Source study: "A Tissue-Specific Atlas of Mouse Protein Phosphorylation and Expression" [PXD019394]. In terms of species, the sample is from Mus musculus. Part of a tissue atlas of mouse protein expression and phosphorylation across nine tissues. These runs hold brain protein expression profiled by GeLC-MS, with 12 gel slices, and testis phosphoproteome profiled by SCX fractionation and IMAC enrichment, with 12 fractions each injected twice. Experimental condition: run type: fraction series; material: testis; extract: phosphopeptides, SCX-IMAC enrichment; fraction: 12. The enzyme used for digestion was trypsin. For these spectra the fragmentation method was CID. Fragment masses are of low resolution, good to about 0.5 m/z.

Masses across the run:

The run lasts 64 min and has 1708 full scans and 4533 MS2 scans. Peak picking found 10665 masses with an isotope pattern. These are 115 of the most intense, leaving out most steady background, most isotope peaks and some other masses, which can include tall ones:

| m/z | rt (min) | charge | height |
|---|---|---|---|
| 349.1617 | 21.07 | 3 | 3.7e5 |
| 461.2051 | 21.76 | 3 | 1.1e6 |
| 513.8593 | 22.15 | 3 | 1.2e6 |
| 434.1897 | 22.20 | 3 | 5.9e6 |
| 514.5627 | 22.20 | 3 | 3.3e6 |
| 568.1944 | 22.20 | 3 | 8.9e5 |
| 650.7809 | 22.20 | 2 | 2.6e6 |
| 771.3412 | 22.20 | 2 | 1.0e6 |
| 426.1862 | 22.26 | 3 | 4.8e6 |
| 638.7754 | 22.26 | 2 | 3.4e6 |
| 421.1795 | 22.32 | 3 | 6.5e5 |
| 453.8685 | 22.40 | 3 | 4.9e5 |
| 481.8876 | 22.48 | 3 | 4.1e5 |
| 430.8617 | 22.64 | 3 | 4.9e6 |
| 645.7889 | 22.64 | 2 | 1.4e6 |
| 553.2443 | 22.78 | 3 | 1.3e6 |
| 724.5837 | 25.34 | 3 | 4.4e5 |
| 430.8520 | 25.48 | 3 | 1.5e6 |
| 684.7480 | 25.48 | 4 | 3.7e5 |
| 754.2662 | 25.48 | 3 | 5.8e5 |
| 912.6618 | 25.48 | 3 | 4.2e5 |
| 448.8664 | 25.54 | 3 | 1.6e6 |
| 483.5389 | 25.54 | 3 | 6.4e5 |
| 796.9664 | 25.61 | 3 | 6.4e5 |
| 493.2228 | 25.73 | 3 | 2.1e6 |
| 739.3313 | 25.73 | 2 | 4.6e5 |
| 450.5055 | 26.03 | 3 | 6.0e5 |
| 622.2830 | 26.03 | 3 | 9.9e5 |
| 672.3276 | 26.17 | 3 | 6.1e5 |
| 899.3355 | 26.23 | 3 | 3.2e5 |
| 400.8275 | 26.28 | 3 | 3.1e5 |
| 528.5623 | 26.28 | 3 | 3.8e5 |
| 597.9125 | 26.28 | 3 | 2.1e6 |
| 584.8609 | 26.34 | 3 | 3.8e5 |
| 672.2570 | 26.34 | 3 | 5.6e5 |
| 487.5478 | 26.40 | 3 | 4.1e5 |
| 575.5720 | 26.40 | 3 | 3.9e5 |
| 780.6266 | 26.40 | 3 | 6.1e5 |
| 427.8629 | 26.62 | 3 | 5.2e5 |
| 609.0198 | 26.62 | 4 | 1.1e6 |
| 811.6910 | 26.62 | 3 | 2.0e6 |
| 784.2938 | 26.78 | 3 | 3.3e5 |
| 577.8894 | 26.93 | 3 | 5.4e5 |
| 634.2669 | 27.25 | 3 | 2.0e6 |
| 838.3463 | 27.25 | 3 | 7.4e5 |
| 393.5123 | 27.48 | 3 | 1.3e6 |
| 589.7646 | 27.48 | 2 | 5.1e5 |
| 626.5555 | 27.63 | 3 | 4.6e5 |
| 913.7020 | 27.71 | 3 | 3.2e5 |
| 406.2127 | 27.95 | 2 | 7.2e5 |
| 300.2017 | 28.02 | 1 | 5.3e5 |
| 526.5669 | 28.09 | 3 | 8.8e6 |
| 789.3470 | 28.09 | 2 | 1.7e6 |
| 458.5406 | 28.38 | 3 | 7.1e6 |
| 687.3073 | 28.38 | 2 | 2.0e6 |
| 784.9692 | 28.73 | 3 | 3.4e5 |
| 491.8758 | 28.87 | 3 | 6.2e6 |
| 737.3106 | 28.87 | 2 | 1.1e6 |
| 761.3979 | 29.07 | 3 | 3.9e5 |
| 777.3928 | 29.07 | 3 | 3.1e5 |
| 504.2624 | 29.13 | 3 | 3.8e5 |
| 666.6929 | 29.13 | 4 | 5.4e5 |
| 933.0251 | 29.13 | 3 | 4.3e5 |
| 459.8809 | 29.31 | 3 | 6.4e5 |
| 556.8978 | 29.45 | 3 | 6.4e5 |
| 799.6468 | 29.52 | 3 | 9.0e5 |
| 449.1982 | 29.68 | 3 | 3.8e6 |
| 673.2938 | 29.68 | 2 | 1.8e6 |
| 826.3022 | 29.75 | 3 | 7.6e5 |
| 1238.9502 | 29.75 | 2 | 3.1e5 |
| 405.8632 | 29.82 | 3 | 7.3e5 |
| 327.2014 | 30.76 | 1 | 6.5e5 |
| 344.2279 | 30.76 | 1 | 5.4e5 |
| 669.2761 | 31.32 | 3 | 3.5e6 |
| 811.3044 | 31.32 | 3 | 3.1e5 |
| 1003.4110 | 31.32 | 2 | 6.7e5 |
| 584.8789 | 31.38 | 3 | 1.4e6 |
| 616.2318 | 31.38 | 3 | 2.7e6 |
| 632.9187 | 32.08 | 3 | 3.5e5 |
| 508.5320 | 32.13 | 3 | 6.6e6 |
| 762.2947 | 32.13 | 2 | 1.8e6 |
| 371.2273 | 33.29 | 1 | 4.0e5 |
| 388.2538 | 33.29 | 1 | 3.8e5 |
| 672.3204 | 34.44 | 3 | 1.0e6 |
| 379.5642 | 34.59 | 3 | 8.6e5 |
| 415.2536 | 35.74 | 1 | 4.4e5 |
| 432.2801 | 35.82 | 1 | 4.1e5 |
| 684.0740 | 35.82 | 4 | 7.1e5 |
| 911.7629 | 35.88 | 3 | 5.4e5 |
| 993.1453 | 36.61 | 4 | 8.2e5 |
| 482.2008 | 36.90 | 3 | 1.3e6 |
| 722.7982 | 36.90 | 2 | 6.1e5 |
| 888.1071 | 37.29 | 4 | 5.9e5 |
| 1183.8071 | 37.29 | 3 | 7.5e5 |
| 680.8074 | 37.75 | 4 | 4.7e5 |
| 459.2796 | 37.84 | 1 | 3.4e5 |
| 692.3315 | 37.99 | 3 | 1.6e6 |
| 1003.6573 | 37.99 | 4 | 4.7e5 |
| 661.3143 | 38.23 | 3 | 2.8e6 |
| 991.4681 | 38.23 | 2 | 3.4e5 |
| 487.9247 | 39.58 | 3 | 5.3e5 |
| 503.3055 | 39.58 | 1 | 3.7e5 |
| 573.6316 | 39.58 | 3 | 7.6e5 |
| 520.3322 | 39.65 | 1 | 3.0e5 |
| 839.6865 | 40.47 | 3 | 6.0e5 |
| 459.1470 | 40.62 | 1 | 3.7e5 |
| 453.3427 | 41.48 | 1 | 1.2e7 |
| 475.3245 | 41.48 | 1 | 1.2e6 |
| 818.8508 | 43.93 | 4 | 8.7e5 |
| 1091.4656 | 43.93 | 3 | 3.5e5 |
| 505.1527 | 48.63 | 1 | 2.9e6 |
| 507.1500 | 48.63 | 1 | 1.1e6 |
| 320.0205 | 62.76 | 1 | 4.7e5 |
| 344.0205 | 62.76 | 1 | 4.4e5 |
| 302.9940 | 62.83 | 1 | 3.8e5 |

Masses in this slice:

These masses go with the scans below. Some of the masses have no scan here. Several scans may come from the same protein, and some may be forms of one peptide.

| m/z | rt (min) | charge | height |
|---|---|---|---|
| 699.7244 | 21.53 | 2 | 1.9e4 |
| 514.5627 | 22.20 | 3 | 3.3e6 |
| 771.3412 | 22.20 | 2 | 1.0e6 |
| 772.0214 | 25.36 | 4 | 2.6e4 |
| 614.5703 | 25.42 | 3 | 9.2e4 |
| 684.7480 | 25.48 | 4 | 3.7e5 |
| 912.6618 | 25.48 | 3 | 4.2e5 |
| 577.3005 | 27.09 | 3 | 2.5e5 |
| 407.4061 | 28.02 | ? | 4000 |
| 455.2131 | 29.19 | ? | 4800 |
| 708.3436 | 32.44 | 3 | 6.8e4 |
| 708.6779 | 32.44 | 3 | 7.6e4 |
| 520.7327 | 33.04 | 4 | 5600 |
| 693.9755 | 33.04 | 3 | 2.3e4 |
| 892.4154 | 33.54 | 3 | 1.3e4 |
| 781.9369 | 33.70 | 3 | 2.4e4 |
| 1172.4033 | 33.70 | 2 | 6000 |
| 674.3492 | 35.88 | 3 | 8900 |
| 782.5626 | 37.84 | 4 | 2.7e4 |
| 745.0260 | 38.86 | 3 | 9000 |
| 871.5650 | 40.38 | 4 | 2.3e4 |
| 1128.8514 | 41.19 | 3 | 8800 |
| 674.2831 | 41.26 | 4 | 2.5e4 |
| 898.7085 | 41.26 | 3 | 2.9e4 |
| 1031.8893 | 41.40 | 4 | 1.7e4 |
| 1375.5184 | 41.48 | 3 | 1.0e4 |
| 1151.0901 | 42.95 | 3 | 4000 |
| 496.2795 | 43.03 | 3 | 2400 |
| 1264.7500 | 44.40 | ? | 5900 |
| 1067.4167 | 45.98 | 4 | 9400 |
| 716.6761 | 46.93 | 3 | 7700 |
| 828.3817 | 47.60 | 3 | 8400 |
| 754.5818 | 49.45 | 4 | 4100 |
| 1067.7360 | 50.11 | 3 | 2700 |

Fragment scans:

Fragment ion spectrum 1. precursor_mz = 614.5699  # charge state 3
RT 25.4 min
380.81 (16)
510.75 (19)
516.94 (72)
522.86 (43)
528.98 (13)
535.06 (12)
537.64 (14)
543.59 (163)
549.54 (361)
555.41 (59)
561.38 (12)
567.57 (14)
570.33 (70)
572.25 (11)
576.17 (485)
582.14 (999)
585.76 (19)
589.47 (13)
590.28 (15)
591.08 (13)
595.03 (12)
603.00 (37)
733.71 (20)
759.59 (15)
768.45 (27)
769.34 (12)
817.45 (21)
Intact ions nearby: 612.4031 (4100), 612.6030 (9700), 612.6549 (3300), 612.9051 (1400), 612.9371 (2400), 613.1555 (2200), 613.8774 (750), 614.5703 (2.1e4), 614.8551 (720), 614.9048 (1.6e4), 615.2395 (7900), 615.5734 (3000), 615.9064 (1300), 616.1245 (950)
First choice: AHS(+79.97)RS(+79.97)SS(+79.97)EERGLGTK
Reliability: 25%
Lower-ranked matches: AHS(+79.97)RSS(+79.97)S(+79.97)EERGLGTK 15%; AHS(+79.97)RS(+79.97)SSEERGLGT(+79.97)K 10%; AHS(+79.97)RS(+79.97)S(+79.97)SEERGLGTK 10%
Protein: Nuclear speckle splicing regulatory protein 1 (Nsrp1, Q5NCR9), if the peptide is right
What each peak is, taking the likeliest candidate: 582.14 (parent-H3PO4(3+)) | 733.71 (y12(2+)) | 768.45 (y13-H3PO4(2+)) | 817.45 (y13(2+))

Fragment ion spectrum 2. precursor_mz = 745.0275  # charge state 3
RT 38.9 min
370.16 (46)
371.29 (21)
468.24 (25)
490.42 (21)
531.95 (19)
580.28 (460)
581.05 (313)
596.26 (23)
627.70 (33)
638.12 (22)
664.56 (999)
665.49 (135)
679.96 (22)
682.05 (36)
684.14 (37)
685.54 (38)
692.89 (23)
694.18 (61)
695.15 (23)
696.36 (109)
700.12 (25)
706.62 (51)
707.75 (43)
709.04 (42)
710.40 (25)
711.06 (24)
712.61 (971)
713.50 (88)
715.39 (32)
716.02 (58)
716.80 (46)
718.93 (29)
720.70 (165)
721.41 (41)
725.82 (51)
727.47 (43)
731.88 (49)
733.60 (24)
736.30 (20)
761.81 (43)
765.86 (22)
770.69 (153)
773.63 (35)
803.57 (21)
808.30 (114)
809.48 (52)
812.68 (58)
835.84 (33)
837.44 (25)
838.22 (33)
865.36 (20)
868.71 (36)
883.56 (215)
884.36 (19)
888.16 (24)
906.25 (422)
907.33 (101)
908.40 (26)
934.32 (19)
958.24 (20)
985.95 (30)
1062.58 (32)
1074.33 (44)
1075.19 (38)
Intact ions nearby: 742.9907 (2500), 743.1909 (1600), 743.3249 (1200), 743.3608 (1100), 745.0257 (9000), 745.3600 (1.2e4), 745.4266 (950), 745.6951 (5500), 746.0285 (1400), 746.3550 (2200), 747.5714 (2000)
First choice: SGRS(+79.97)PEPDPAPPKETLTFAR
Reliability: 75%
Lower-ranked matches: S(+79.97)GRSPEPDPAPPKETLTFAR 15%
Protein: Centrosomal protein of 170 kDa protein B (Cep170b, Q80U49)
What each peak is, taking the likeliest candidate: 370.16 (b4-H3PO4) | 468.24 (b4) | 580.28 (y10(2+)) | 596.26 (b6-H3PO4) | 664.56 (y12(2+)) | 694.18 (b6) | 695.15 (b6+i) | 712.61 (parent-H3PO4(3+)) | 770.69 (y14(2+)) | 808.30 (b8-H3PO4) | 809.48 (b8-H3PO4+i) | 837.44 (y7) | 883.56 (y16(2+)) | 906.25 (b8) | 907.33 (b8+i) | 1062.58 (y9) | 1074.33 (b10)

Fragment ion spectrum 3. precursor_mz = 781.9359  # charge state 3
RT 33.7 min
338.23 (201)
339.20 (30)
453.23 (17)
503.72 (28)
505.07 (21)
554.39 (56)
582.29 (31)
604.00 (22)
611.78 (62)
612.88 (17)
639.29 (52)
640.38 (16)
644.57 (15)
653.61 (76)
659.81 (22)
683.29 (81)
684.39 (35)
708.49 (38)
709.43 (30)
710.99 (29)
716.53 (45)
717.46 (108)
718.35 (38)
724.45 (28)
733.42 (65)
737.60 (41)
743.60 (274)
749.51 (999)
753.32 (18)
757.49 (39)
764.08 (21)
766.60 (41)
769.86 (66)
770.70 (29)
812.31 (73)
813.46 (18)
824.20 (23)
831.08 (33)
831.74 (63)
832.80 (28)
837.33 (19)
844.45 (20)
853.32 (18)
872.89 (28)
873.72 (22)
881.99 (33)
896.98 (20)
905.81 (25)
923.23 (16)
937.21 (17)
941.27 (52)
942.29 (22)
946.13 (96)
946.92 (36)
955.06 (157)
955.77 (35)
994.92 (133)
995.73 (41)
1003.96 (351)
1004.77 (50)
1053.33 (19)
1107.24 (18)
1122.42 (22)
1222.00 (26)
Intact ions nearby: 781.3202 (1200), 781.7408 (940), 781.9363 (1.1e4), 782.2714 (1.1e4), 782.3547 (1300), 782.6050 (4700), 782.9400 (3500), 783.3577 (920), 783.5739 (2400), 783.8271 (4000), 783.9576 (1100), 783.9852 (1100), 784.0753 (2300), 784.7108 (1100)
First choice: (-17.03)-QKFHDS(+79.97)EGDDT(+79.97)EETEDYR
Reliability: 99%
Protein: Bcl-2-associated transcription factor 1 (Bclaf1, Q8K019)
What each peak is: 338.23 (y2) | 453.23 (y3) | 582.29 (y4) | 611.78 (b10(2+)) | 639.29 (b5) | 640.38 (b5+i) | 683.29 (y5) | 684.39 (y5+i) | 749.51 (parent-H3PO4(3+)) | 769.86 (y12(2+)) | 812.31 (y6) | 813.46 (y6+i) | 837.33 (b7-H3PO4) | 946.13 (b15(2+)) | 955.06 (b16-H3PO4(2+)) | 994.92 (b16-H2O(2+)) | 1003.96 (b16(2+)) | 1122.42 (y8)

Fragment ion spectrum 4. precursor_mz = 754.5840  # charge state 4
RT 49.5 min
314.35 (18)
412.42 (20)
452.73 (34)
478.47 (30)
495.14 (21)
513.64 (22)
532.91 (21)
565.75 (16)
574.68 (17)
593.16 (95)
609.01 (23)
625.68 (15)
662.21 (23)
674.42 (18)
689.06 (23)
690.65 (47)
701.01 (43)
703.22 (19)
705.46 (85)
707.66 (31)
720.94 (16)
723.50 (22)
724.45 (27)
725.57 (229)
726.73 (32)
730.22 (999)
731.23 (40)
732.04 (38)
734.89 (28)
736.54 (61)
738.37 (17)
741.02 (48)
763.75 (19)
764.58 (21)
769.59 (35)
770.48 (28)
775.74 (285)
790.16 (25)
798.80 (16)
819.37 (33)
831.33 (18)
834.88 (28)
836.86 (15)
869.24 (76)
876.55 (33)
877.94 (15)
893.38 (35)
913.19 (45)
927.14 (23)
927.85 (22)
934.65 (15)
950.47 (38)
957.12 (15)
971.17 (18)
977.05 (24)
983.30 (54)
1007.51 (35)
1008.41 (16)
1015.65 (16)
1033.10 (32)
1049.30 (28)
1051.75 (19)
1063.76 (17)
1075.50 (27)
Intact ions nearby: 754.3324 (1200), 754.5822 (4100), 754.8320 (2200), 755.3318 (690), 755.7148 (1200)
First choice: S(+79.97)RSLS(+79.97)PGRTSGTFDNEIVMMNHVYR as its M+1 isotope
Reliability: 40%
Lower-ranked matches: SRS(+79.97)LS(+79.97)PGRTSGTFDNEIVMMNHVYR as its M+1 isotope 25%; S(+79.97)RS(+79.97)LSPGRTSGTFDNEIVMMNHVYR as its M+1 isotope 5%; SRSLS(+79.97)PGRTS(+79.97)GTFDNEIVMMNHVYR as its M+1 isotope 5%
Protein: Microtubule-associated serine/threonine-protein kinase 3 (Mast3, Q3U214), if the peptide is right
What each peak is, taking the likeliest candidate: 593.16 (b5-H3PO4) | 730.22 (parent-H3PO4(4+)) | 775.74 (y20(3+)) | 819.37 (y6) | 950.47 (y7) | 1007.51 (y17(2+)) | 1033.10 (b18(2+))

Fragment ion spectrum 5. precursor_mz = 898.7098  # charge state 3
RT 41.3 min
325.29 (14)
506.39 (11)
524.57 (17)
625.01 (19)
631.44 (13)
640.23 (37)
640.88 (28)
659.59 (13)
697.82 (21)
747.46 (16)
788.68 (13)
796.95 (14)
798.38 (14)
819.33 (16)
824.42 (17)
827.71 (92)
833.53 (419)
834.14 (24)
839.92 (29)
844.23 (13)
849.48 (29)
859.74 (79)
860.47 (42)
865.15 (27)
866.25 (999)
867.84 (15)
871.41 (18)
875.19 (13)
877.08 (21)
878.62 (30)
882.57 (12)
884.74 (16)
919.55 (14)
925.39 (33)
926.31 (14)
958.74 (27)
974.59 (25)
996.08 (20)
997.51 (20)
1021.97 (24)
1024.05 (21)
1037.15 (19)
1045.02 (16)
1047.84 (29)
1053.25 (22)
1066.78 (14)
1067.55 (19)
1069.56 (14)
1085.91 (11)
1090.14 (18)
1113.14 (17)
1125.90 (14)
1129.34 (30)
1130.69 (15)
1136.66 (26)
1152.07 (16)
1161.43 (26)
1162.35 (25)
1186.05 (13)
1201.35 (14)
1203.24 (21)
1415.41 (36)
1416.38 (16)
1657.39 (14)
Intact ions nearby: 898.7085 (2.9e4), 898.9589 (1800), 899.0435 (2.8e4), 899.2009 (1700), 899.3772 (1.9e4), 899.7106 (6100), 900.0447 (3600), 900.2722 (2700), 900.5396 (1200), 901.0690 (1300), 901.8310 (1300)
First choice: RVS(+79.97)S(+79.97)DEEHTVDSC(+57.02)IGDIKTETR
Reliability: 95%
Protein: Ubiquitin carboxyl-terminal hydrolase 34 (Usp34, Q6ZQ93)
What each peak is: 640.23 (y11(2+)) | 834.14 (b6) | 865.15 (b7-H3PO4) | 866.25 (parent-H3PO4(3+)) | 925.39 (b16-H3PO4(2+)) | 974.59 (b16(2+)) | 1021.97 (b17-H2O(2+)) | 1053.25 (y18(2+)) | 1161.43 (b20-H3PO4(2+)) | 1415.41 (b11) | 1416.38 (b11+i)

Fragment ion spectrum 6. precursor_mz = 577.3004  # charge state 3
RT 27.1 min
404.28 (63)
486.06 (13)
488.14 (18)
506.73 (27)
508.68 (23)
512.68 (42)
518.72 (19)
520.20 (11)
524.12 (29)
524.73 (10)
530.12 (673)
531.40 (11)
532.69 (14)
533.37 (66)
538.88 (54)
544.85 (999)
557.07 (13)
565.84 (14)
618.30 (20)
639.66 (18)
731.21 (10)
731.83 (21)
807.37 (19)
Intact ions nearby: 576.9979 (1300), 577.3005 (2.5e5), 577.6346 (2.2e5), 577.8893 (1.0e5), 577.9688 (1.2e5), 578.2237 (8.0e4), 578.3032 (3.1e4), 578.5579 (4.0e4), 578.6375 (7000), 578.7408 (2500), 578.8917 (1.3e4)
First choice: TS(+79.97)PSKPSSAPALKPGPK
Reliability: 70%
Lower-ranked matches: T(+79.97)SPSKPSSAPALKPGPK 5%; TSPS(+79.97)KPSSAPALKPGPK 5%
Protein: Microtubule-associated protein 4 (Map4, P27546), if the peptide is right
What each peak is, taking the likeliest candidate: 404.28 (y8(2+)) | 544.85 (parent-H3PO4(3+)) | 618.30 (b13-H3PO4(2+))

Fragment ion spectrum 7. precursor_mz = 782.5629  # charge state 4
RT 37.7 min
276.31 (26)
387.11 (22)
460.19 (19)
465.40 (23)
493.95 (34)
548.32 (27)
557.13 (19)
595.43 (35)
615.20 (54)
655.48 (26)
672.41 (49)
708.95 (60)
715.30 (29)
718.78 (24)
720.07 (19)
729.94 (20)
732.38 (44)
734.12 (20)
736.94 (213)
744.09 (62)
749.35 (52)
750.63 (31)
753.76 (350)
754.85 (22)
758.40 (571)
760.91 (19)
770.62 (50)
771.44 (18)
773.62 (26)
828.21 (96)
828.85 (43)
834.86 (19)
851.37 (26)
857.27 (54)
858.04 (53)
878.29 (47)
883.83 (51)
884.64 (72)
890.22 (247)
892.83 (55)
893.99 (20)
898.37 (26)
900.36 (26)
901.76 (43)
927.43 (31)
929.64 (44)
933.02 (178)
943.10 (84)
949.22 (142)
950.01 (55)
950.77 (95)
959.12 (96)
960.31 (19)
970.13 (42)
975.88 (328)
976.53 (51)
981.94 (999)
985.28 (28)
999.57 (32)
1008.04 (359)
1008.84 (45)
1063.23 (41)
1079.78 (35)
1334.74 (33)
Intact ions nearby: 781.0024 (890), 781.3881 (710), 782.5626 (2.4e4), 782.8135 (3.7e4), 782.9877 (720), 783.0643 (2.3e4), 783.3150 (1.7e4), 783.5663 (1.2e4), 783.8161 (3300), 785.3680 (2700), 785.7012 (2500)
First choice: ALFKPPEDSQDDES(+79.97)DSDAEEEQT(+79.97)TKR
Reliability: 30%
Lower-ranked matches: ALFKPPEDSQDDES(+79.97)DSDAEEEQTT(+79.97)KR 30%; ALFKPPEDSQDDES(+79.97)DS(+79.97)DAEEEQTTKR 20%; ALFKPPEDSQDDESDS(+79.97)DAEEEQT(+79.97)TKR 5%
Protein: THO complex subunit 5 homolog (Thoc5, Q8BKT7)
What each peak is, taking the likeliest candidate: 736.94 (b13(2+)) | 758.40 (parent-H3PO4(4+)) | 828.21 (y13(2+)) | 890.22 (y22(3+)) | 892.83 (y14(2+)) | 898.37 (b8) | 933.02 (y23(3+)) | 949.22 (y24-H3PO4(3+)) | 950.77 (y15(2+)) | 959.12 (y16-H3PO4(2+)) | 975.88 (y24-H2O(3+)) | 981.94 (y24(3+)) | 1008.04 (y16(2+)) | 1334.74 (y22(2+))

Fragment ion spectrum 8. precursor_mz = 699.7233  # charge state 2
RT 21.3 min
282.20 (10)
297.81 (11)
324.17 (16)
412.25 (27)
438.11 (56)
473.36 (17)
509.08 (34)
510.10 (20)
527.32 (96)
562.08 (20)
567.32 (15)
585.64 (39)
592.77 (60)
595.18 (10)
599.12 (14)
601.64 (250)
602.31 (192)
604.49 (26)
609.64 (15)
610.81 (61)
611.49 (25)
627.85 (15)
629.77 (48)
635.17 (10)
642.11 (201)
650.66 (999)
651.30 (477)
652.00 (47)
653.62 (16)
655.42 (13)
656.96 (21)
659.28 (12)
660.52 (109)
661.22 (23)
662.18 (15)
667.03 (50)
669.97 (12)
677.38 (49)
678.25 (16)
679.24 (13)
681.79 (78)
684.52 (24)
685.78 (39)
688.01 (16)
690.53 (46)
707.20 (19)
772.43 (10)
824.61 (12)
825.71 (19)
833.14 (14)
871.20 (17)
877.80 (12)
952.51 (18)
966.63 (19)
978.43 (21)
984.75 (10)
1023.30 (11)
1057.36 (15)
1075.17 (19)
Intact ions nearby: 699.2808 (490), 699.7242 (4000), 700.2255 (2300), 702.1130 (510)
First choice: no confident match

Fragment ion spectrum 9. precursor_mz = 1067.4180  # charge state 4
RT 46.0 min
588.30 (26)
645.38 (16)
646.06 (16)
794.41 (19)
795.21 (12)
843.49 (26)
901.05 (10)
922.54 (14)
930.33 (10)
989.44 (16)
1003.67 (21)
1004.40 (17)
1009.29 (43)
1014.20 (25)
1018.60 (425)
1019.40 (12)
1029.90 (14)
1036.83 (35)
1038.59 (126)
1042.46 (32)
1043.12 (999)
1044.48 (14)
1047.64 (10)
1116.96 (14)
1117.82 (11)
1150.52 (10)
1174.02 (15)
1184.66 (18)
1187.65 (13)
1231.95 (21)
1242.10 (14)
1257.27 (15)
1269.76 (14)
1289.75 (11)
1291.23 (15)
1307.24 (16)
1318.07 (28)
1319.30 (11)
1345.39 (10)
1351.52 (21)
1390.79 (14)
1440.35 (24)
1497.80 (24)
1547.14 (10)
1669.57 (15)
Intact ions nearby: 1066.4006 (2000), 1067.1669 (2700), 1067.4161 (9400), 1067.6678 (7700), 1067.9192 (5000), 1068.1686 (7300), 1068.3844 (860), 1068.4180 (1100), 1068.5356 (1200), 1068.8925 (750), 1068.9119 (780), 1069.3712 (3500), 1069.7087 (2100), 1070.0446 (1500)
First choice: S(+79.97)QMLMGHLEDQDEVLHC(+57.02)QFSDNS(+79.97)DDEDSEGQEKPR as its M+1 isotope
Reliability: 55%
Lower-ranked matches: SQMLMGHLEDQDEVLHC(+57.02)QFS(+79.97)DNS(+79.97)DDEDSEGQEKPR as its M+1 isotope 10%; S(+79.97)QMLMGHLEDQDEVLHC(+57.02)QFS(+79.97)DNSDDEDSEGQEKPR as its M+1 isotope 10%; S(+79.97)QMLMGHLEDQDEVLHC(+57.02)QFSDNSDDEDS(+79.97)EGQEKPR as its M+1 isotope 5%
Protein: Kinesin-like protein KIF27 (Kif27, Q7M6Z4), if the peptide is right
What each peak is, taking the likeliest candidate: 1003.67 (b17-H3PO4(2+)) | 1043.12 (parent-H3PO4(4+)) | 1440.35 (b24-H3PO4(2+)) | 1497.80 (b25-H3PO4(2+))

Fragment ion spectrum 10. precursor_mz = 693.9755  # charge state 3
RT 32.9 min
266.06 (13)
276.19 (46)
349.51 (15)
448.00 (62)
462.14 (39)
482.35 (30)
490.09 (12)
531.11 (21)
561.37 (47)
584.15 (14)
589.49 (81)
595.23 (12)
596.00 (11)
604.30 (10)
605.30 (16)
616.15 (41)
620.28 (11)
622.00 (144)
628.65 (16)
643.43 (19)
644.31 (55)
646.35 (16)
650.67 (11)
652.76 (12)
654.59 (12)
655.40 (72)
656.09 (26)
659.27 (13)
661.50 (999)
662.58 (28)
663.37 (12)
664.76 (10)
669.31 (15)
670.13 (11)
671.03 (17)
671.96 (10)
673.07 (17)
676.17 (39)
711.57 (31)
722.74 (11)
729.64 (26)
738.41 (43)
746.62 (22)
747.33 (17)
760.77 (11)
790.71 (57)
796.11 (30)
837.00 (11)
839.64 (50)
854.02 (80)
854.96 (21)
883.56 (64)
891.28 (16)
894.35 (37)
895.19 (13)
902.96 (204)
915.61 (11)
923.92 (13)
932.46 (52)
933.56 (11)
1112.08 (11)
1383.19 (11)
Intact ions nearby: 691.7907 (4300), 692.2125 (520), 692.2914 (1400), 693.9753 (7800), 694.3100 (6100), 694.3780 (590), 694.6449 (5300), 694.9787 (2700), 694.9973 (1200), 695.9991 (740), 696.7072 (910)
First choice: SEWSDASQKS(+79.97)PVHVGETR
Reliability: 99%
Protein: Transcription intermediary factor 1-alpha (Trim24, Q64127)
What each peak is: 276.19 (y2) | 448.00 (y8(2+)) | 462.14 (y4) | 482.35 (y9-H3PO4(2+)) | 561.37 (y5) | 589.49 (y16-H3PO4(3+)) | 622.00 (y16(3+)) | 661.50 (parent-H3PO4(3+)) | 676.17 (b6) | 711.57 (b13-H3PO4(2+)) | 738.41 (y13(2+)) | 790.71 (y15-H3PO4(2+)) | 796.11 (y14(2+)) | 839.64 (y15(2+)) | 854.02 (b16-H3PO4(2+)) | 883.56 (y16-H3PO4(2+)) | 894.35 (y8) | 895.19 (y8+i) | 902.96 (b16(2+)) | 932.46 (y16(2+))

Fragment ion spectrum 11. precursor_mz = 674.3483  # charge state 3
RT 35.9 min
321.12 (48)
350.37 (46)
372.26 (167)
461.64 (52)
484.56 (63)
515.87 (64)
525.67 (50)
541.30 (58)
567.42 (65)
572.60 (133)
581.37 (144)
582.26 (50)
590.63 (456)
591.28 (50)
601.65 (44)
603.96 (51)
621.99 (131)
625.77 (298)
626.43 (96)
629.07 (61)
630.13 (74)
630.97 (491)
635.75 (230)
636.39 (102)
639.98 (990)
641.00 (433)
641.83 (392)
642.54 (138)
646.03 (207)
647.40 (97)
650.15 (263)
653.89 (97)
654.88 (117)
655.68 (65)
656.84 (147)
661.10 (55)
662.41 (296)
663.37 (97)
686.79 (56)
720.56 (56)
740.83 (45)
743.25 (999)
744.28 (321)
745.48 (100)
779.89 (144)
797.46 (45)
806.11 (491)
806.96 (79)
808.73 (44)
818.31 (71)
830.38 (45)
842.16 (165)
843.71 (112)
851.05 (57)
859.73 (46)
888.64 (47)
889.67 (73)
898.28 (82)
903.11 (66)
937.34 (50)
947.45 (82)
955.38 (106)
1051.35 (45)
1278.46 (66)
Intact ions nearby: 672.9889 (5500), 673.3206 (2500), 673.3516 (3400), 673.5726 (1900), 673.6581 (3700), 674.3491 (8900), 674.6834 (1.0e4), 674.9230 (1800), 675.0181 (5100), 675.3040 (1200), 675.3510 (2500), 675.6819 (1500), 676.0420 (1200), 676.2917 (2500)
First choice: KDS(+79.97)PVRTTTIVPPVESSK
Reliability: 95%
Protein: Zinc finger MYM-type protein 5 (Zmym5, Q3U2E2)
What each peak is: 321.12 (y3) | 372.26 (y7(2+)) | 484.56 (b9-H3PO4(2+)) | 541.30 (b10-H3PO4(2+)) | 581.37 (b10-H2O(2+)) | 590.63 (b11-H3PO4(2+) or b10(2+)) | 625.77 (b17(3+) or y17-H2O(3+)) | 639.98 (b11(2+)) | 646.03 (y6) | 743.25 (y7) | 744.28 (y7+i) | 806.11 (y15(2+)) | 842.16 (y8) | 851.05 (b15(2+)) | 888.64 (b17-H3PO4(2+)) | 947.45 (y17(2+) or b8-H2O) | 955.38 (y9) | 1278.46 (b11)

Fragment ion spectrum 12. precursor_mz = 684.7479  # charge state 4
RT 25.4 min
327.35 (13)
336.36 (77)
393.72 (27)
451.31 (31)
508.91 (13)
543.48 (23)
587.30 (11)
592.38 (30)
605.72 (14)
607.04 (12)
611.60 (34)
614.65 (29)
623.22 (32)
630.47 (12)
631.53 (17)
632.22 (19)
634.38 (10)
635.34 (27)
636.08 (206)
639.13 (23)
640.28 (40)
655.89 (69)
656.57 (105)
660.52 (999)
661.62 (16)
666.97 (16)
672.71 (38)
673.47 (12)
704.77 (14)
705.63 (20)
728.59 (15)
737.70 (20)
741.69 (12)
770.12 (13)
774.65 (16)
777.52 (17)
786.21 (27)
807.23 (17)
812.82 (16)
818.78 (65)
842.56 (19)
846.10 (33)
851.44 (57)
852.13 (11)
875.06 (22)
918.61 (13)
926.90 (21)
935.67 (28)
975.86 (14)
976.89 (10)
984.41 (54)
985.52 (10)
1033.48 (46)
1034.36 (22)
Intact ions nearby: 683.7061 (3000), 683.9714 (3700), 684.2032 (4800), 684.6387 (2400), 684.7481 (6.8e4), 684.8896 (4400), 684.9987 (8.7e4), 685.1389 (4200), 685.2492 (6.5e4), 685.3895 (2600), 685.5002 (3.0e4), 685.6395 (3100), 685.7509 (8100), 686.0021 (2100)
First choice: IADEGHPRNS(+79.97)NS(+79.97)DS(+79.97)DDDERPNR
Reliability: 85%
Protein: RNA polymerase-associated protein CTR9 homolog (Ctr9, Q62018)
What each peak is: 336.36 (y5(2+)) | 393.72 (y6(2+)) | 451.31 (y7(2+)) | 543.48 (y9-H3PO4(2+)) | 592.38 (y9(2+)) | 623.22 (b6) | 636.08 (b11(2+)) | 656.57 (b17-H3PO4(3+)) | 660.52 (parent-H3PO4(4+)) | 786.21 (y6) | 926.90 (b16-H3PO4(2+)) | 984.41 (b17-H3PO4(2+)) | 1033.48 (b17(2+))

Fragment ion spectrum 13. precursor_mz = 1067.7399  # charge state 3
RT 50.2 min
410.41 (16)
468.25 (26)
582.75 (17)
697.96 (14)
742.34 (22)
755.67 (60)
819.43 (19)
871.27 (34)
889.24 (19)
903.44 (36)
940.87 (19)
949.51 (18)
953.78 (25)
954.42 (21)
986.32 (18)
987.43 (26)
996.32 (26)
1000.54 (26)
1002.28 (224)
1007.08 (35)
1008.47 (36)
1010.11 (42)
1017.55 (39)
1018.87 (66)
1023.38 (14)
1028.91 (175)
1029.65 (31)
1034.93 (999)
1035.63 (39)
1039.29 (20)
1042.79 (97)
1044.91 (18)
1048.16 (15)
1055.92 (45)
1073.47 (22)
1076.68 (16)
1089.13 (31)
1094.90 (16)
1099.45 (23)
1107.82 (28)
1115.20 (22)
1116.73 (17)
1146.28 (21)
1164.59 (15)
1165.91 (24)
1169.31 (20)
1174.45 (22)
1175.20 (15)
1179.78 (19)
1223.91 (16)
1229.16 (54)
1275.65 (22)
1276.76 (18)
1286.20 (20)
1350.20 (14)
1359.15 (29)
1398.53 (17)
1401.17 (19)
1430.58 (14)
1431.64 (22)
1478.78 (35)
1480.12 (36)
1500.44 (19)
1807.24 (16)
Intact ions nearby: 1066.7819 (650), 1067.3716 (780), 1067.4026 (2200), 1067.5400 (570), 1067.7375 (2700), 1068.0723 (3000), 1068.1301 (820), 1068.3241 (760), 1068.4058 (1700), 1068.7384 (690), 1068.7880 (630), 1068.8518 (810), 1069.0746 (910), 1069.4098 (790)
First choice: IKYFGFDDLS(+79.97)ES(+79.97)EDDDDDDC(+57.02)QVERK as its M+1 isotope
Reliability: 99%
Protein: Wings apart-like protein homolog (Wapl, Q65Z40)
What each peak is: 871.27 (b7) | 903.44 (y14(2+)) | 1002.28 (y16-H3PO4(2+)) | 1034.93 (parent-H3PO4(3+)) | 1042.79 (y16-NH3(2+) or y16-H2O(2+)) | 1099.45 (b9) | 1107.82 (y17(2+)) | 1478.78 (b24-H3PO4(2+)) | 1480.12 (y23(2+))

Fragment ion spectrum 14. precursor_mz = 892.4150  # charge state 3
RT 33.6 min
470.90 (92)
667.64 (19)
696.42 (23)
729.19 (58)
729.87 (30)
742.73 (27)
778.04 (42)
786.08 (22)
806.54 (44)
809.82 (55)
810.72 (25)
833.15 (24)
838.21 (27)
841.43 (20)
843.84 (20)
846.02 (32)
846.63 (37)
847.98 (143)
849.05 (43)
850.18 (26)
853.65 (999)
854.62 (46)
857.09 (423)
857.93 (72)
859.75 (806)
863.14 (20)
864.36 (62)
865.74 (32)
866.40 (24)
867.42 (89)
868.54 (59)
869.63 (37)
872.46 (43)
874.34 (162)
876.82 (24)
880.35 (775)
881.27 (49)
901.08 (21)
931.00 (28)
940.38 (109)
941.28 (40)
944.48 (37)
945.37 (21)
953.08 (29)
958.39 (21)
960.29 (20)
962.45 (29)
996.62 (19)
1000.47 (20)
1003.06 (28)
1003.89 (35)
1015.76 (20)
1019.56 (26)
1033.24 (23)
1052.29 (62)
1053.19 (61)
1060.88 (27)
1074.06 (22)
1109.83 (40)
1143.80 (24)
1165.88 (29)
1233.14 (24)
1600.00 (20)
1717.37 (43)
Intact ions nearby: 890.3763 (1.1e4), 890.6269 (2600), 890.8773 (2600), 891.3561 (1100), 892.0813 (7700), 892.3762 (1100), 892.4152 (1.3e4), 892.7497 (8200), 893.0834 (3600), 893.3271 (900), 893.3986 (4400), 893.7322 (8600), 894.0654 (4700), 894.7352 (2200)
First choice: EGASLLS(+79.97)HSPGTSSQSQPC(+57.02)SPKPVR as its M+1 isotope
Reliability: 30%
Lower-ranked matches: EGASLLSHS(+79.97)PGTSSQSQPC(+57.02)SPKPVR as its M+1 isotope 25%; EGASLLSHS(+79.97)PGTSSQSQ(+0.98)PC(+57.02)SPKPVR 10%; EGASLLSHS(+79.97)PGTSSQ(+0.98)SQPC(+57.02)SPKPVR 10%
Protein: mRNA (2'-O-methyladenosine-N(6)-)-methyltransferase (Pcif1, P59114), if the peptide is right
What each peak is, taking the likeliest candidate: 470.90 (y8(2+)) | 847.98 (y16-H2O(2+)) | 857.09 (y16(2+)) | 859.75 (parent-H3PO4(3+)) | 864.36 (b9-H3PO4) | 867.42 (b18-H3PO4(2+)) | 940.38 (y8) | 941.28 (y8+i) | 944.48 (b9-H2O) | 945.37 (b9-H2O+i) | 962.45 (b9)

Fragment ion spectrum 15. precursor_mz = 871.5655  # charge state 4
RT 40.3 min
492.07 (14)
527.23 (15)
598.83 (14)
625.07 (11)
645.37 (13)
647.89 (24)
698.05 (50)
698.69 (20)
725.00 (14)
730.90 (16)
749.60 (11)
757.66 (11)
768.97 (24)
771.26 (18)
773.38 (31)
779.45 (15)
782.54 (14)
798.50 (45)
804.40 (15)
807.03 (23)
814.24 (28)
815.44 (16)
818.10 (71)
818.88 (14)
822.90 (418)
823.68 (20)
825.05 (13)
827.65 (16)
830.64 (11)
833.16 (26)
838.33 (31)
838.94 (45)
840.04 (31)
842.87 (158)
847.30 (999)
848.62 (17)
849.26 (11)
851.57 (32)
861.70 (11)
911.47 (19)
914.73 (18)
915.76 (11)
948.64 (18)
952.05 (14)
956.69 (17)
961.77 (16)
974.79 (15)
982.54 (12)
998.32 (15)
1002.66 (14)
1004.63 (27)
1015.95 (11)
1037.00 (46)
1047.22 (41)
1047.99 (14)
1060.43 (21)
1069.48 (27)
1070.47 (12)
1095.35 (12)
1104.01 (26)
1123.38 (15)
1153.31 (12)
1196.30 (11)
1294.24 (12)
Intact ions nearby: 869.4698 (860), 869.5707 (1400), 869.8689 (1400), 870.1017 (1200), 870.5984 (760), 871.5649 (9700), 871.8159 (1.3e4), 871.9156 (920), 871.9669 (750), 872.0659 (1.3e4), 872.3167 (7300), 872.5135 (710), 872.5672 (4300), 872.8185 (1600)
First choice: GRES(+79.97)DEDT(+79.97)EDAS(+79.97)ETDLAKHDEEDYVEMK
Reliability: 45%
Lower-ranked matches: GRES(+79.97)DEDT(+79.97)EDASET(+79.97)DLAKHDEEDYVEMK 20%; GRES(+79.97)DEDTEDAS(+79.97)ET(+79.97)DLAKHDEEDYVEMK 10%; GRES(+79.97)DEDT(+79.97)EDASETDLAKHDEEDY(+79.97)VEMK 5%
Protein: Sin3 histone deacetylase corepressor complex component SDS3 (Suds3, Q8BR65), if the peptide is right
What each peak is, taking the likeliest candidate: 833.16 (b14-H3PO4(2+)) | 847.30 (parent-H3PO4(4+)) | 1037.00 (b26-H3PO4(3+)) | 1104.01 (y19-H3PO4(2+))

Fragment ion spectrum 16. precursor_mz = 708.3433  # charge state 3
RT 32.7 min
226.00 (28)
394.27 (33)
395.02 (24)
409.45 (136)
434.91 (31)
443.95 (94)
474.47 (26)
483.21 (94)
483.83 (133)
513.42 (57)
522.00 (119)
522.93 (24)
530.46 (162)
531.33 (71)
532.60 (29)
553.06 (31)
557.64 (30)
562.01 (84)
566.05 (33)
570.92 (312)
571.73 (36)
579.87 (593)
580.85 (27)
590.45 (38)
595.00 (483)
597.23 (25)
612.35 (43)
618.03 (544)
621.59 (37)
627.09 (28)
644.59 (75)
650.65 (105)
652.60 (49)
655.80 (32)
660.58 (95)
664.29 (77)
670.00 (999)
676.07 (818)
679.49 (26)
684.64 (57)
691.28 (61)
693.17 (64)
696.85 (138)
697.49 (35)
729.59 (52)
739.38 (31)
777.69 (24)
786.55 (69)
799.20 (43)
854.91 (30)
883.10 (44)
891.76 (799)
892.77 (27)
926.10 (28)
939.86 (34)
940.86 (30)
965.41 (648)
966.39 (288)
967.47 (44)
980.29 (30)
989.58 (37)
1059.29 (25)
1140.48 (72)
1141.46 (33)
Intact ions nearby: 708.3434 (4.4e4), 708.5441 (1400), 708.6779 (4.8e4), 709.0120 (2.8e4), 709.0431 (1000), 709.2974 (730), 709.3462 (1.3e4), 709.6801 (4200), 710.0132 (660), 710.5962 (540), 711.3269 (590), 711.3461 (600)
First choice: SSS(+79.97)PLNHQKVPETQVYTK
Reliability: 75%
Lower-ranked matches: S(+79.97)SSPLNHQKVPETQVYTK 15%; SS(+79.97)SPLNHQKVPETQVYTK 5%
Protein: RNA-binding protein 44 (Rbm44, Q3V089)
What each peak is, taking the likeliest candidate: 483.21 (y8(2+)) | 530.46 (b9(2+)) | 570.92 (b10-H2O(2+)) | 579.87 (b10(2+)) | 595.00 (y15(3+)) | 618.03 (y16-H3PO4(3+)) | 650.65 (y16(3+)) | 660.58 (y11(2+)) | 676.07 (parent-H3PO4(3+)) | 729.59 (y12(2+)) | 739.38 (y6) | 786.55 (y13(2+)) | 891.76 (y15(2+)) | 926.10 (y16-H3PO4(2+)) | 965.41 (y8) | 966.39 (y8+i)

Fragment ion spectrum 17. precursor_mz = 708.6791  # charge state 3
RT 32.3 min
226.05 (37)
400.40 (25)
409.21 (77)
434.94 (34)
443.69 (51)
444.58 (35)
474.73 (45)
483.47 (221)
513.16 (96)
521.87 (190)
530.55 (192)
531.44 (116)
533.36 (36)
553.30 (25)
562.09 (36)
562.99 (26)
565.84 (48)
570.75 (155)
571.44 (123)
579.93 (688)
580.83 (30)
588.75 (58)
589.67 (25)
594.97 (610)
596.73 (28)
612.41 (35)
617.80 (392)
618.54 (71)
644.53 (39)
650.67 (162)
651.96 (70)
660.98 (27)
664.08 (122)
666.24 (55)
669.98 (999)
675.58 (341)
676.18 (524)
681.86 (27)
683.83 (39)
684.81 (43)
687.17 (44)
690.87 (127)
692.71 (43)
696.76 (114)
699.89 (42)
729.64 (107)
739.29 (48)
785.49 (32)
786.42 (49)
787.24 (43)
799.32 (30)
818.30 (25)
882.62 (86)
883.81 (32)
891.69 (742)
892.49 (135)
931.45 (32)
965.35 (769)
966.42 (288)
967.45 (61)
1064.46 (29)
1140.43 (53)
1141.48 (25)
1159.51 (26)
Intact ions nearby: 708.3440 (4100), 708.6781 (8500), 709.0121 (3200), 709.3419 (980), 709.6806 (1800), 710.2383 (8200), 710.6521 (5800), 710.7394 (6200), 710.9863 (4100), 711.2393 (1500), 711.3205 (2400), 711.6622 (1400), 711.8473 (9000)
First choice: SSS(+79.97)PLNHQKVPETQVYTK as its M+1 isotope
Reliability: 45%
Lower-ranked matches: S(+79.97)SSPLNHQKVPETQVYTK as its M+1 isotope 35%; SS(+79.97)SPLNHQKVPETQVYTK as its M+1 isotope 15%
Protein: RNA-binding protein 44 (Rbm44, Q3V089)
What each peak is, taking the likeliest candidate: 483.47 (y8(2+)) | 530.55 (b9(2+)) | 570.75 (b10-H2O(2+)) | 579.93 (b10(2+)) | 594.97 (y15(3+)) | 617.80 (y16-H3PO4(3+)) | 650.67 (y16(3+)) | 660.98 (y11(2+)) | 666.24 (b6) | 676.18 (parent-H3PO4(3+)) | 729.64 (y12(2+)) | 739.29 (y6) | 882.62 (y15-H2O(2+)) | 891.69 (y15(2+)) | 931.45 (b8) | 965.35 (y8) | 966.42 (y8+i) | 1064.46 (y9)

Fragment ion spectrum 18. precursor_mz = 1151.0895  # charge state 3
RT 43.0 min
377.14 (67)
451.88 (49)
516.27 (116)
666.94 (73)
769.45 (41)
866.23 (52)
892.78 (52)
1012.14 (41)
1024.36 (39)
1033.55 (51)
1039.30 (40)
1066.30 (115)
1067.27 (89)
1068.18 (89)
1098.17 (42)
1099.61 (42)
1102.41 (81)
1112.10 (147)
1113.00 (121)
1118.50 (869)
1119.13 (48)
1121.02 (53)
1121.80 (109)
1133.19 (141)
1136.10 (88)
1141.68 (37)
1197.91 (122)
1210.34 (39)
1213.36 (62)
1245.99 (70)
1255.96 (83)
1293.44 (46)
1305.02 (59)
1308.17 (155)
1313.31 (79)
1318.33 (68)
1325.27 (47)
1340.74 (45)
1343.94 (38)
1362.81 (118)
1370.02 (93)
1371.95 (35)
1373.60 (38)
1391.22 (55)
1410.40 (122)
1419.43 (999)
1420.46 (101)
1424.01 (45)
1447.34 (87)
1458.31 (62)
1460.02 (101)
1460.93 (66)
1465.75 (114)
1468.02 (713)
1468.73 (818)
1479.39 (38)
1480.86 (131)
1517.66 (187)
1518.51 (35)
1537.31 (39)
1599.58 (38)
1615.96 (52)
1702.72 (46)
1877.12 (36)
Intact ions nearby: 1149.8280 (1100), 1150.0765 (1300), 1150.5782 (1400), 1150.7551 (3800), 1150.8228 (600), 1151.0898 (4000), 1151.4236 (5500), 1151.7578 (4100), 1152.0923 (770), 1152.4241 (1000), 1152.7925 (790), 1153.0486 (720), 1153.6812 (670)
First choice: SAEEVPDDVDMEGNKES(+79.97)DDS(+79.97)DEEYDLTEK as its M+1 isotope
Reliability: 75%
Lower-ranked matches: SAEEVPDDVDMEGNKES(+79.97)DDSDEEY(+79.97)DLTEK as its M+1 isotope 10%
Protein: WD repeat-containing protein 75 (Wdr75, Q3U821)
What each peak is, taking the likeliest candidate: 377.14 (y3) | 516.27 (b5) | 1012.14 (y25(3+)) | 1098.17 (y27(3+)) | 1118.50 (parent-H3PO4(3+)) | 1121.80 (y28(3+)) | 1141.68 (y9) | 1197.91 (y19(2+)) | 1210.34 (y10-H3PO4) | 1245.99 (y20-H2O(2+)) | 1255.96 (y21-H3PO4(2+)) | 1293.44 (b23-H3PO4(2+)) | 1313.31 (y22-H3PO4(2+)) | 1410.40 (y23-H2O(2+)) | 1419.43 (y23(2+)) | 1468.02 (y24(2+)) | 1480.86 (b25(2+)) | 1517.66 (y25(2+))

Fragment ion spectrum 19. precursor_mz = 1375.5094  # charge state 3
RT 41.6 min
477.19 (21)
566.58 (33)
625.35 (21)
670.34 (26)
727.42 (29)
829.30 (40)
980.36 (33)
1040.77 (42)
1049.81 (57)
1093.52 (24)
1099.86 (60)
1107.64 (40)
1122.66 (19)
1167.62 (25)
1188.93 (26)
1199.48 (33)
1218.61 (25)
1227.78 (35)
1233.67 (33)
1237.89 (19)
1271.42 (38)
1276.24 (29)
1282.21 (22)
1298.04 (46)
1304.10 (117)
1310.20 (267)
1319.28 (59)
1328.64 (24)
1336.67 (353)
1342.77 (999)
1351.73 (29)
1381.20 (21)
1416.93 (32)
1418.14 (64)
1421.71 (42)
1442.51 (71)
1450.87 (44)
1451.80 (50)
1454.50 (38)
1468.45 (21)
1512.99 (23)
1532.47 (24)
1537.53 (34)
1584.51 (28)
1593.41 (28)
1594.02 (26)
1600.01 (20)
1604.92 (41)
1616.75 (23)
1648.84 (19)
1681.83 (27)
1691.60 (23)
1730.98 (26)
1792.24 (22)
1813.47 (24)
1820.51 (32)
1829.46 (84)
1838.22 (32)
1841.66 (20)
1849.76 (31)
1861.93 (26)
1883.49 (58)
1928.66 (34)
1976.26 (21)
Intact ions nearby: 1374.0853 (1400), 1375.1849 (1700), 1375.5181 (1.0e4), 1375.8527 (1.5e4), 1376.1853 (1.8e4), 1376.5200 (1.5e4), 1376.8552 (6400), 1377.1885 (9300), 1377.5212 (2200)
First choice: VLDEEGS(+79.97)EREFEEDS(+79.97)DEKEEEGDDDEEEVVYER
Reliability: 99%
Protein: 17S U2 SnRNP complex component HTATSF1 (Htatsf1, Q8BGC0)
What each peak is: 625.35 (b6-H2O) | 1093.52 (b18-H3PO4(2+)) | 1107.64 (y18(2+)) | 1167.62 (y9) | 1199.48 (y20-H3PO4(2+)) | 1271.42 (b20(2+)) | 1304.10 (y21-H2O(2+)) | 1310.20 (y32-H3PO4(3+)) | 1328.64 (y22-H3PO4(2+)) | 1454.50 (y12) | 1681.83 (b28-H3PO4(2+)) | 1829.46 (b30(2+)) | 1841.66 (y15) | 1928.66 (b16-H3PO4)

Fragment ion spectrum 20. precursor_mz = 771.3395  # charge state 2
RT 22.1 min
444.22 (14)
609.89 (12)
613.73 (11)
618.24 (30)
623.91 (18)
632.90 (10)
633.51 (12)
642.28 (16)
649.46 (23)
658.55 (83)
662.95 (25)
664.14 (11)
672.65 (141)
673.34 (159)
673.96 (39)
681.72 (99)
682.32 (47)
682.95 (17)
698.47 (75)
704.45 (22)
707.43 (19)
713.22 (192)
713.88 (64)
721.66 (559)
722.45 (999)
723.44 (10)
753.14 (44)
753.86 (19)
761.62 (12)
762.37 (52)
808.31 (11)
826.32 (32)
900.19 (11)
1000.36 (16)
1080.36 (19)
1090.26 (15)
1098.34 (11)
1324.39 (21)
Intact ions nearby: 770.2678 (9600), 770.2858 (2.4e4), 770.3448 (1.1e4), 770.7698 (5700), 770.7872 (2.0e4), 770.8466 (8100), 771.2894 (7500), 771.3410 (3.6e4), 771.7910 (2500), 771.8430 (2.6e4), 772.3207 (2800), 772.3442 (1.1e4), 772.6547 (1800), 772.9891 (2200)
First choice: KRS(+79.97)PS(+79.97)PSPTPEAK
Reliability: 85%
Lower-ranked matches: KRS(+79.97)PSPS(+79.97)PTPEAK 10%
Protein: SWI/SNF complex subunit SMARCC2 (Smarcc2, Q6PDG5)
What each peak is, taking the likeliest candidate: 618.24 (b5-H3PO4) | 649.46 (b12-H3PO4(2+)) | 658.55 (y12-H3PO4(2+)) | 662.95 (b11(2+)) | 722.45 (parent-H3PO4(2+)) | 762.37 (parent-H2O(2+)) | 826.32 (y8) | 1000.36 (b9-H3PO4) | 1324.39 (b11)

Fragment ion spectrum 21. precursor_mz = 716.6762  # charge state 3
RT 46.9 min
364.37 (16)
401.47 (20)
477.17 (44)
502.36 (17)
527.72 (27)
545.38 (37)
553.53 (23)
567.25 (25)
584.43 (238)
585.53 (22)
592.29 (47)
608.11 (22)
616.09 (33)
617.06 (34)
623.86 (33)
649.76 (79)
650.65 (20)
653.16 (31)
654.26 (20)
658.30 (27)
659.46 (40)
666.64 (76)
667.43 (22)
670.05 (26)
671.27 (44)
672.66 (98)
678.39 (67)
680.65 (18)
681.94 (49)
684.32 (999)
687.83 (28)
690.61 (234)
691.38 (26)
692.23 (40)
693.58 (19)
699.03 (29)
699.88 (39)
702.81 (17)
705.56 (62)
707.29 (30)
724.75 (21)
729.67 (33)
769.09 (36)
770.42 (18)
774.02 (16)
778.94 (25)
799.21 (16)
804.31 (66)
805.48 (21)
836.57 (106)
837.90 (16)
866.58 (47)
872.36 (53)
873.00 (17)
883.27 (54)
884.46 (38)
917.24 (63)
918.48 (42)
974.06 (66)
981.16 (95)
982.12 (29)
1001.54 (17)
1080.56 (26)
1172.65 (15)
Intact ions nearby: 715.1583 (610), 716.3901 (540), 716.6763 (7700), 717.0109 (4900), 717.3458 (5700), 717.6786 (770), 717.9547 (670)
First choice: SNSQGKS(+79.97)PDLHLLVDVAC(+57.02)K
Reliability: 95%
Protein: Heat shock factor protein 5 (Hsf5, Q5ND04)
What each peak is: 477.17 (y4) | 527.72 (y9(2+)) | 567.25 (b11-H3PO4(2+)) | 584.43 (y10(2+)) | 592.29 (y5) | 623.86 (b12-H3PO4(2+)) | 671.27 (b7-H3PO4) | 672.66 (b12(2+)) | 684.32 (parent-H3PO4(3+)) | 690.61 (y12(2+)) | 724.75 (y13-H3PO4(2+)) | 769.09 (b7) | 778.94 (b14(2+)) | 804.31 (y7) | 805.48 (y7+i) | 836.57 (b15(2+)) | 872.36 (b17-H3PO4(2+)) | 883.27 (b9-H3PO4) | 884.46 (b9-H3PO4+i) | 974.06 (y17(2+)) | 981.16 (b9)

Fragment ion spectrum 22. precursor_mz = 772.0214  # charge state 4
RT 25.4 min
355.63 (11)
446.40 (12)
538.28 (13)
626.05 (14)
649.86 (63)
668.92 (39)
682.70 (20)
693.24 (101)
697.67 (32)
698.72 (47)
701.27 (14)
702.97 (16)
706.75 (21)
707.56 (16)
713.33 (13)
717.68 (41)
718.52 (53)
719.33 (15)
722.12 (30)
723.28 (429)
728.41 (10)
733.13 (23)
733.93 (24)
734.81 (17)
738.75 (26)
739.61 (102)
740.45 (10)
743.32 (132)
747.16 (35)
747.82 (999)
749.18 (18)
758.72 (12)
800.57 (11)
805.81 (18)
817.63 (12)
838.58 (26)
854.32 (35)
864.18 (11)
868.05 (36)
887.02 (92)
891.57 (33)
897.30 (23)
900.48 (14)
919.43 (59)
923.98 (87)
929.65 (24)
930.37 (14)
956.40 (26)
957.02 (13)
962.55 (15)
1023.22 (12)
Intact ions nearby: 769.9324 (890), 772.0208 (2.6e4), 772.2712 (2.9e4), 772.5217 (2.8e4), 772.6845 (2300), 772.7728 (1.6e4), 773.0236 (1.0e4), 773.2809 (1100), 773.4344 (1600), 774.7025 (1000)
First choice: AEEGGES(+79.97)EGDAS(+79.97)EKDAKEGGS(+79.97)DGDHPER
Reliability: 55%
Protein: 17S U2 SnRNP complex component HTATSF1 (Htatsf1, Q8BGC0), if the peptide is right
What each peak is: 668.92 (y13-H3PO4(2+)) | 693.24 (y6-NH3) | 722.12 (b7-H2O) | 739.61 (y20(3+)) | 747.82 (parent-H3PO4(4+)) | 887.02 (y25-H3PO4(3+))

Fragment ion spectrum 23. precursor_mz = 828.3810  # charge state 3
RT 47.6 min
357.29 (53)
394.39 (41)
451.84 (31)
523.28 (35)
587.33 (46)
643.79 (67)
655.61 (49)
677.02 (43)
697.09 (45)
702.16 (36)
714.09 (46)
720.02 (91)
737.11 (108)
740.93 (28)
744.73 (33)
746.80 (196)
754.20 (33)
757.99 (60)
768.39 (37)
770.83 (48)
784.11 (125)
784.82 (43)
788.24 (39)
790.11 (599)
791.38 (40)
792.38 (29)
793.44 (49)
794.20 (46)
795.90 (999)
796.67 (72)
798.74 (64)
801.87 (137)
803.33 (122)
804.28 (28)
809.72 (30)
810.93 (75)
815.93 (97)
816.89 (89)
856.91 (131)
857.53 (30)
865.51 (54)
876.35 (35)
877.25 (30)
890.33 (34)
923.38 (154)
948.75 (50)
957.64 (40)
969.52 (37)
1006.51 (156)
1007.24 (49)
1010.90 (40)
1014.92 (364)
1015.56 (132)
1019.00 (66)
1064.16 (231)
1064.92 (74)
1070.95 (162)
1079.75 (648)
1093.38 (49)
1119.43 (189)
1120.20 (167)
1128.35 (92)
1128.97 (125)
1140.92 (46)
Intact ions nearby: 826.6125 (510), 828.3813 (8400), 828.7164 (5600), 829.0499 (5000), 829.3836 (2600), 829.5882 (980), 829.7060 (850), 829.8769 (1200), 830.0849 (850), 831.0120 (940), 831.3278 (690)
First choice: NLEDS(+79.97)DQEADIEEKITEIRR
Reliability: 99%
Protein: Single-pass membrane and coiled-coil domain-containing protein 2 (Smco2, Q9DA21)
What each peak is: 357.29 (b3) | 720.02 (b12(2+) or y18-H3PO4(3+)) | 737.11 (y12(2+) or b6-NH3) | 754.20 (b6) | 795.90 (parent-H3PO4(3+)) | 801.87 (y13(2+)) | 923.38 (y15(2+)) | 957.64 (y16-H3PO4(2+)) | 1006.51 (y16(2+)) | 1014.92 (y17-H3PO4(2+)) | 1064.16 (y17(2+)) | 1079.75 (y18-H3PO4(2+)) | 1119.43 (y18-H2O(2+)) | 1128.97 (y18(2+))

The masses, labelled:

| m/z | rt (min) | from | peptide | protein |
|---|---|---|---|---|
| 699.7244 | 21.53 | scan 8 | unknown | - |
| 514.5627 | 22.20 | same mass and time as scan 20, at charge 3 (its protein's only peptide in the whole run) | KRS(+79.97)PS(+79.97)PSPTPEAK (site uncertain) | Smarcc2 (rests on one peptide) |
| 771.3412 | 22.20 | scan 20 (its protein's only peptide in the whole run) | KRS(+79.97)PS(+79.97)PSPTPEAK (site uncertain) | Smarcc2 (rests on one peptide) |
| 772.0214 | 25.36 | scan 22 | AEEGGES(+79.97)EGDAS(+79.97)EKDAKEGGS(+79.97)DGDHPER (uncertain) | Htatsf1, if the peptide is right |
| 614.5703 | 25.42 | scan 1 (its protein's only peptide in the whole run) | AHS(+79.97)RS(+79.97)SS(+79.97)EERGLGTK (only a guess) | Nsrp1, if the peptide is right (rests on one peptide) |
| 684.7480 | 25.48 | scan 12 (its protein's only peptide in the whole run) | IADEGHPRNS(+79.97)NS(+79.97)DS(+79.97)DDDERPNR | Ctr9 (rests on one peptide) |
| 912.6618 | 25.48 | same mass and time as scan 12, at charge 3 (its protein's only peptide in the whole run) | IADEGHPRNS(+79.97)NS(+79.97)DS(+79.97)DDDERPNR | Ctr9 (rests on one peptide) |
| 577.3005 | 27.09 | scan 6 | TS(+79.97)PSKPSSAPALKPGPK (uncertain) | Map4, if the peptide is right |
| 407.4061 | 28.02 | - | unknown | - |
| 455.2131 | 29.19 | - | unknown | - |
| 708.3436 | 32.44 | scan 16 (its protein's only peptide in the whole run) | SSS(+79.97)PLNHQKVPETQVYTK (site uncertain) | Rbm44 (rests on one peptide) |
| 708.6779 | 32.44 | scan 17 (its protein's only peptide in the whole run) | SSS(+79.97)PLNHQKVPETQVYTK as its M+1 isotope (site uncertain) | Rbm44 (rests on one peptide) |
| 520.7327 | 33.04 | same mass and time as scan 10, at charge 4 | SEWSDASQKS(+79.97)PVHVGETR | Trim24 |
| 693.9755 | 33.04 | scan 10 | SEWSDASQKS(+79.97)PVHVGETR | Trim24 |
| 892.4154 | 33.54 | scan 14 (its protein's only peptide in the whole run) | EGASLLS(+79.97)HSPGTSSQSQPC(+57.02)SPKPVR as its M+1 isotope (only a guess) | Pcif1, if the peptide is right (rests on one peptide) |
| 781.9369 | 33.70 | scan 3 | (-17.03)-QKFHDS(+79.97)EGDDT(+79.97)EETEDYR | Bclaf1 |
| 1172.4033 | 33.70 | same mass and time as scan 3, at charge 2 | (-17.03)-QKFHDS(+79.97)EGDDT(+79.97)EETEDYR | Bclaf1 |
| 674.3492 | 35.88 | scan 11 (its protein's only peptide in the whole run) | KDS(+79.97)PVRTTTIVPPVESSK | Zmym5 (rests on one peptide) |
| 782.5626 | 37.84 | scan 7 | ALFKPPEDSQDDES(+79.97)DSDAEEEQT(+79.97)TKR (site uncertain) | Thoc5 |
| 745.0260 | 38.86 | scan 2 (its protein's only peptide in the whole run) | SGRS(+79.97)PEPDPAPPKETLTFAR (site uncertain) | Cep170b (rests on one peptide) |
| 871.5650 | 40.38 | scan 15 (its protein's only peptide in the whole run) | GRES(+79.97)DEDT(+79.97)EDAS(+79.97)ETDLAKHDEEDYVEMK (only a guess) | Suds3, if the peptide is right (rests on one peptide) |
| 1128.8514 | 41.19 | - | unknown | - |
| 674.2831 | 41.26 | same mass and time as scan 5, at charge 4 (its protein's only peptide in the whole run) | RVS(+79.97)S(+79.97)DEEHTVDSC(+57.02)IGDIKTETR | Usp34 (rests on one peptide) |
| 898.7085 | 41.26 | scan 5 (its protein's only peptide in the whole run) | RVS(+79.97)S(+79.97)DEEHTVDSC(+57.02)IGDIKTETR | Usp34 (rests on one peptide) |
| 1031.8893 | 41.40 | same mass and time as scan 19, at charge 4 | VLDEEGS(+79.97)EREFEEDS(+79.97)DEKEEEGDDDEEEVVYER | Htatsf1 |
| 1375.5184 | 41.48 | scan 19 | VLDEEGS(+79.97)EREFEEDS(+79.97)DEKEEEGDDDEEEVVYER | Htatsf1 |
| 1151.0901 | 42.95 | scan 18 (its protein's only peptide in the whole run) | SAEEVPDDVDMEGNKES(+79.97)DDS(+79.97)DEEYDLTEK as its M+1 isotope (site uncertain) | Wdr75 (rests on one peptide) |
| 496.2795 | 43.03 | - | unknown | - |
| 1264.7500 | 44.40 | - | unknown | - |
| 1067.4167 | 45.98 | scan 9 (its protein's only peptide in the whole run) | S(+79.97)QMLMGHLEDQDEVLHC(+57.02)QFSDNS(+79.97)DDEDSEGQEKPR as its M+1 isotope (uncertain) | Kif27, if the peptide is right (rests on one peptide) |
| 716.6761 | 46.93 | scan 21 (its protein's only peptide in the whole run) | SNSQGKS(+79.97)PDLHLLVDVAC(+57.02)K | Hsf5 (rests on one peptide) |
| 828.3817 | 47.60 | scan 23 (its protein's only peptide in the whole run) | NLEDS(+79.97)DQEADIEEKITEIRR | Smco2 (rests on one peptide) |
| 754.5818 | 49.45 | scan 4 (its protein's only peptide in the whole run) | S(+79.97)RSLS(+79.97)PGRTSGTFDNEIVMMNHVYR as its M+1 isotope (only a guess) | Mast3, if the peptide is right (rests on one peptide) |
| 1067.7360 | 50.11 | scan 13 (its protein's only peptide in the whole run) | IKYFGFDDLS(+79.97)ES(+79.97)EDDDDDDC(+57.02)QVERK as its M+1 isotope | Wapl (rests on one peptide) |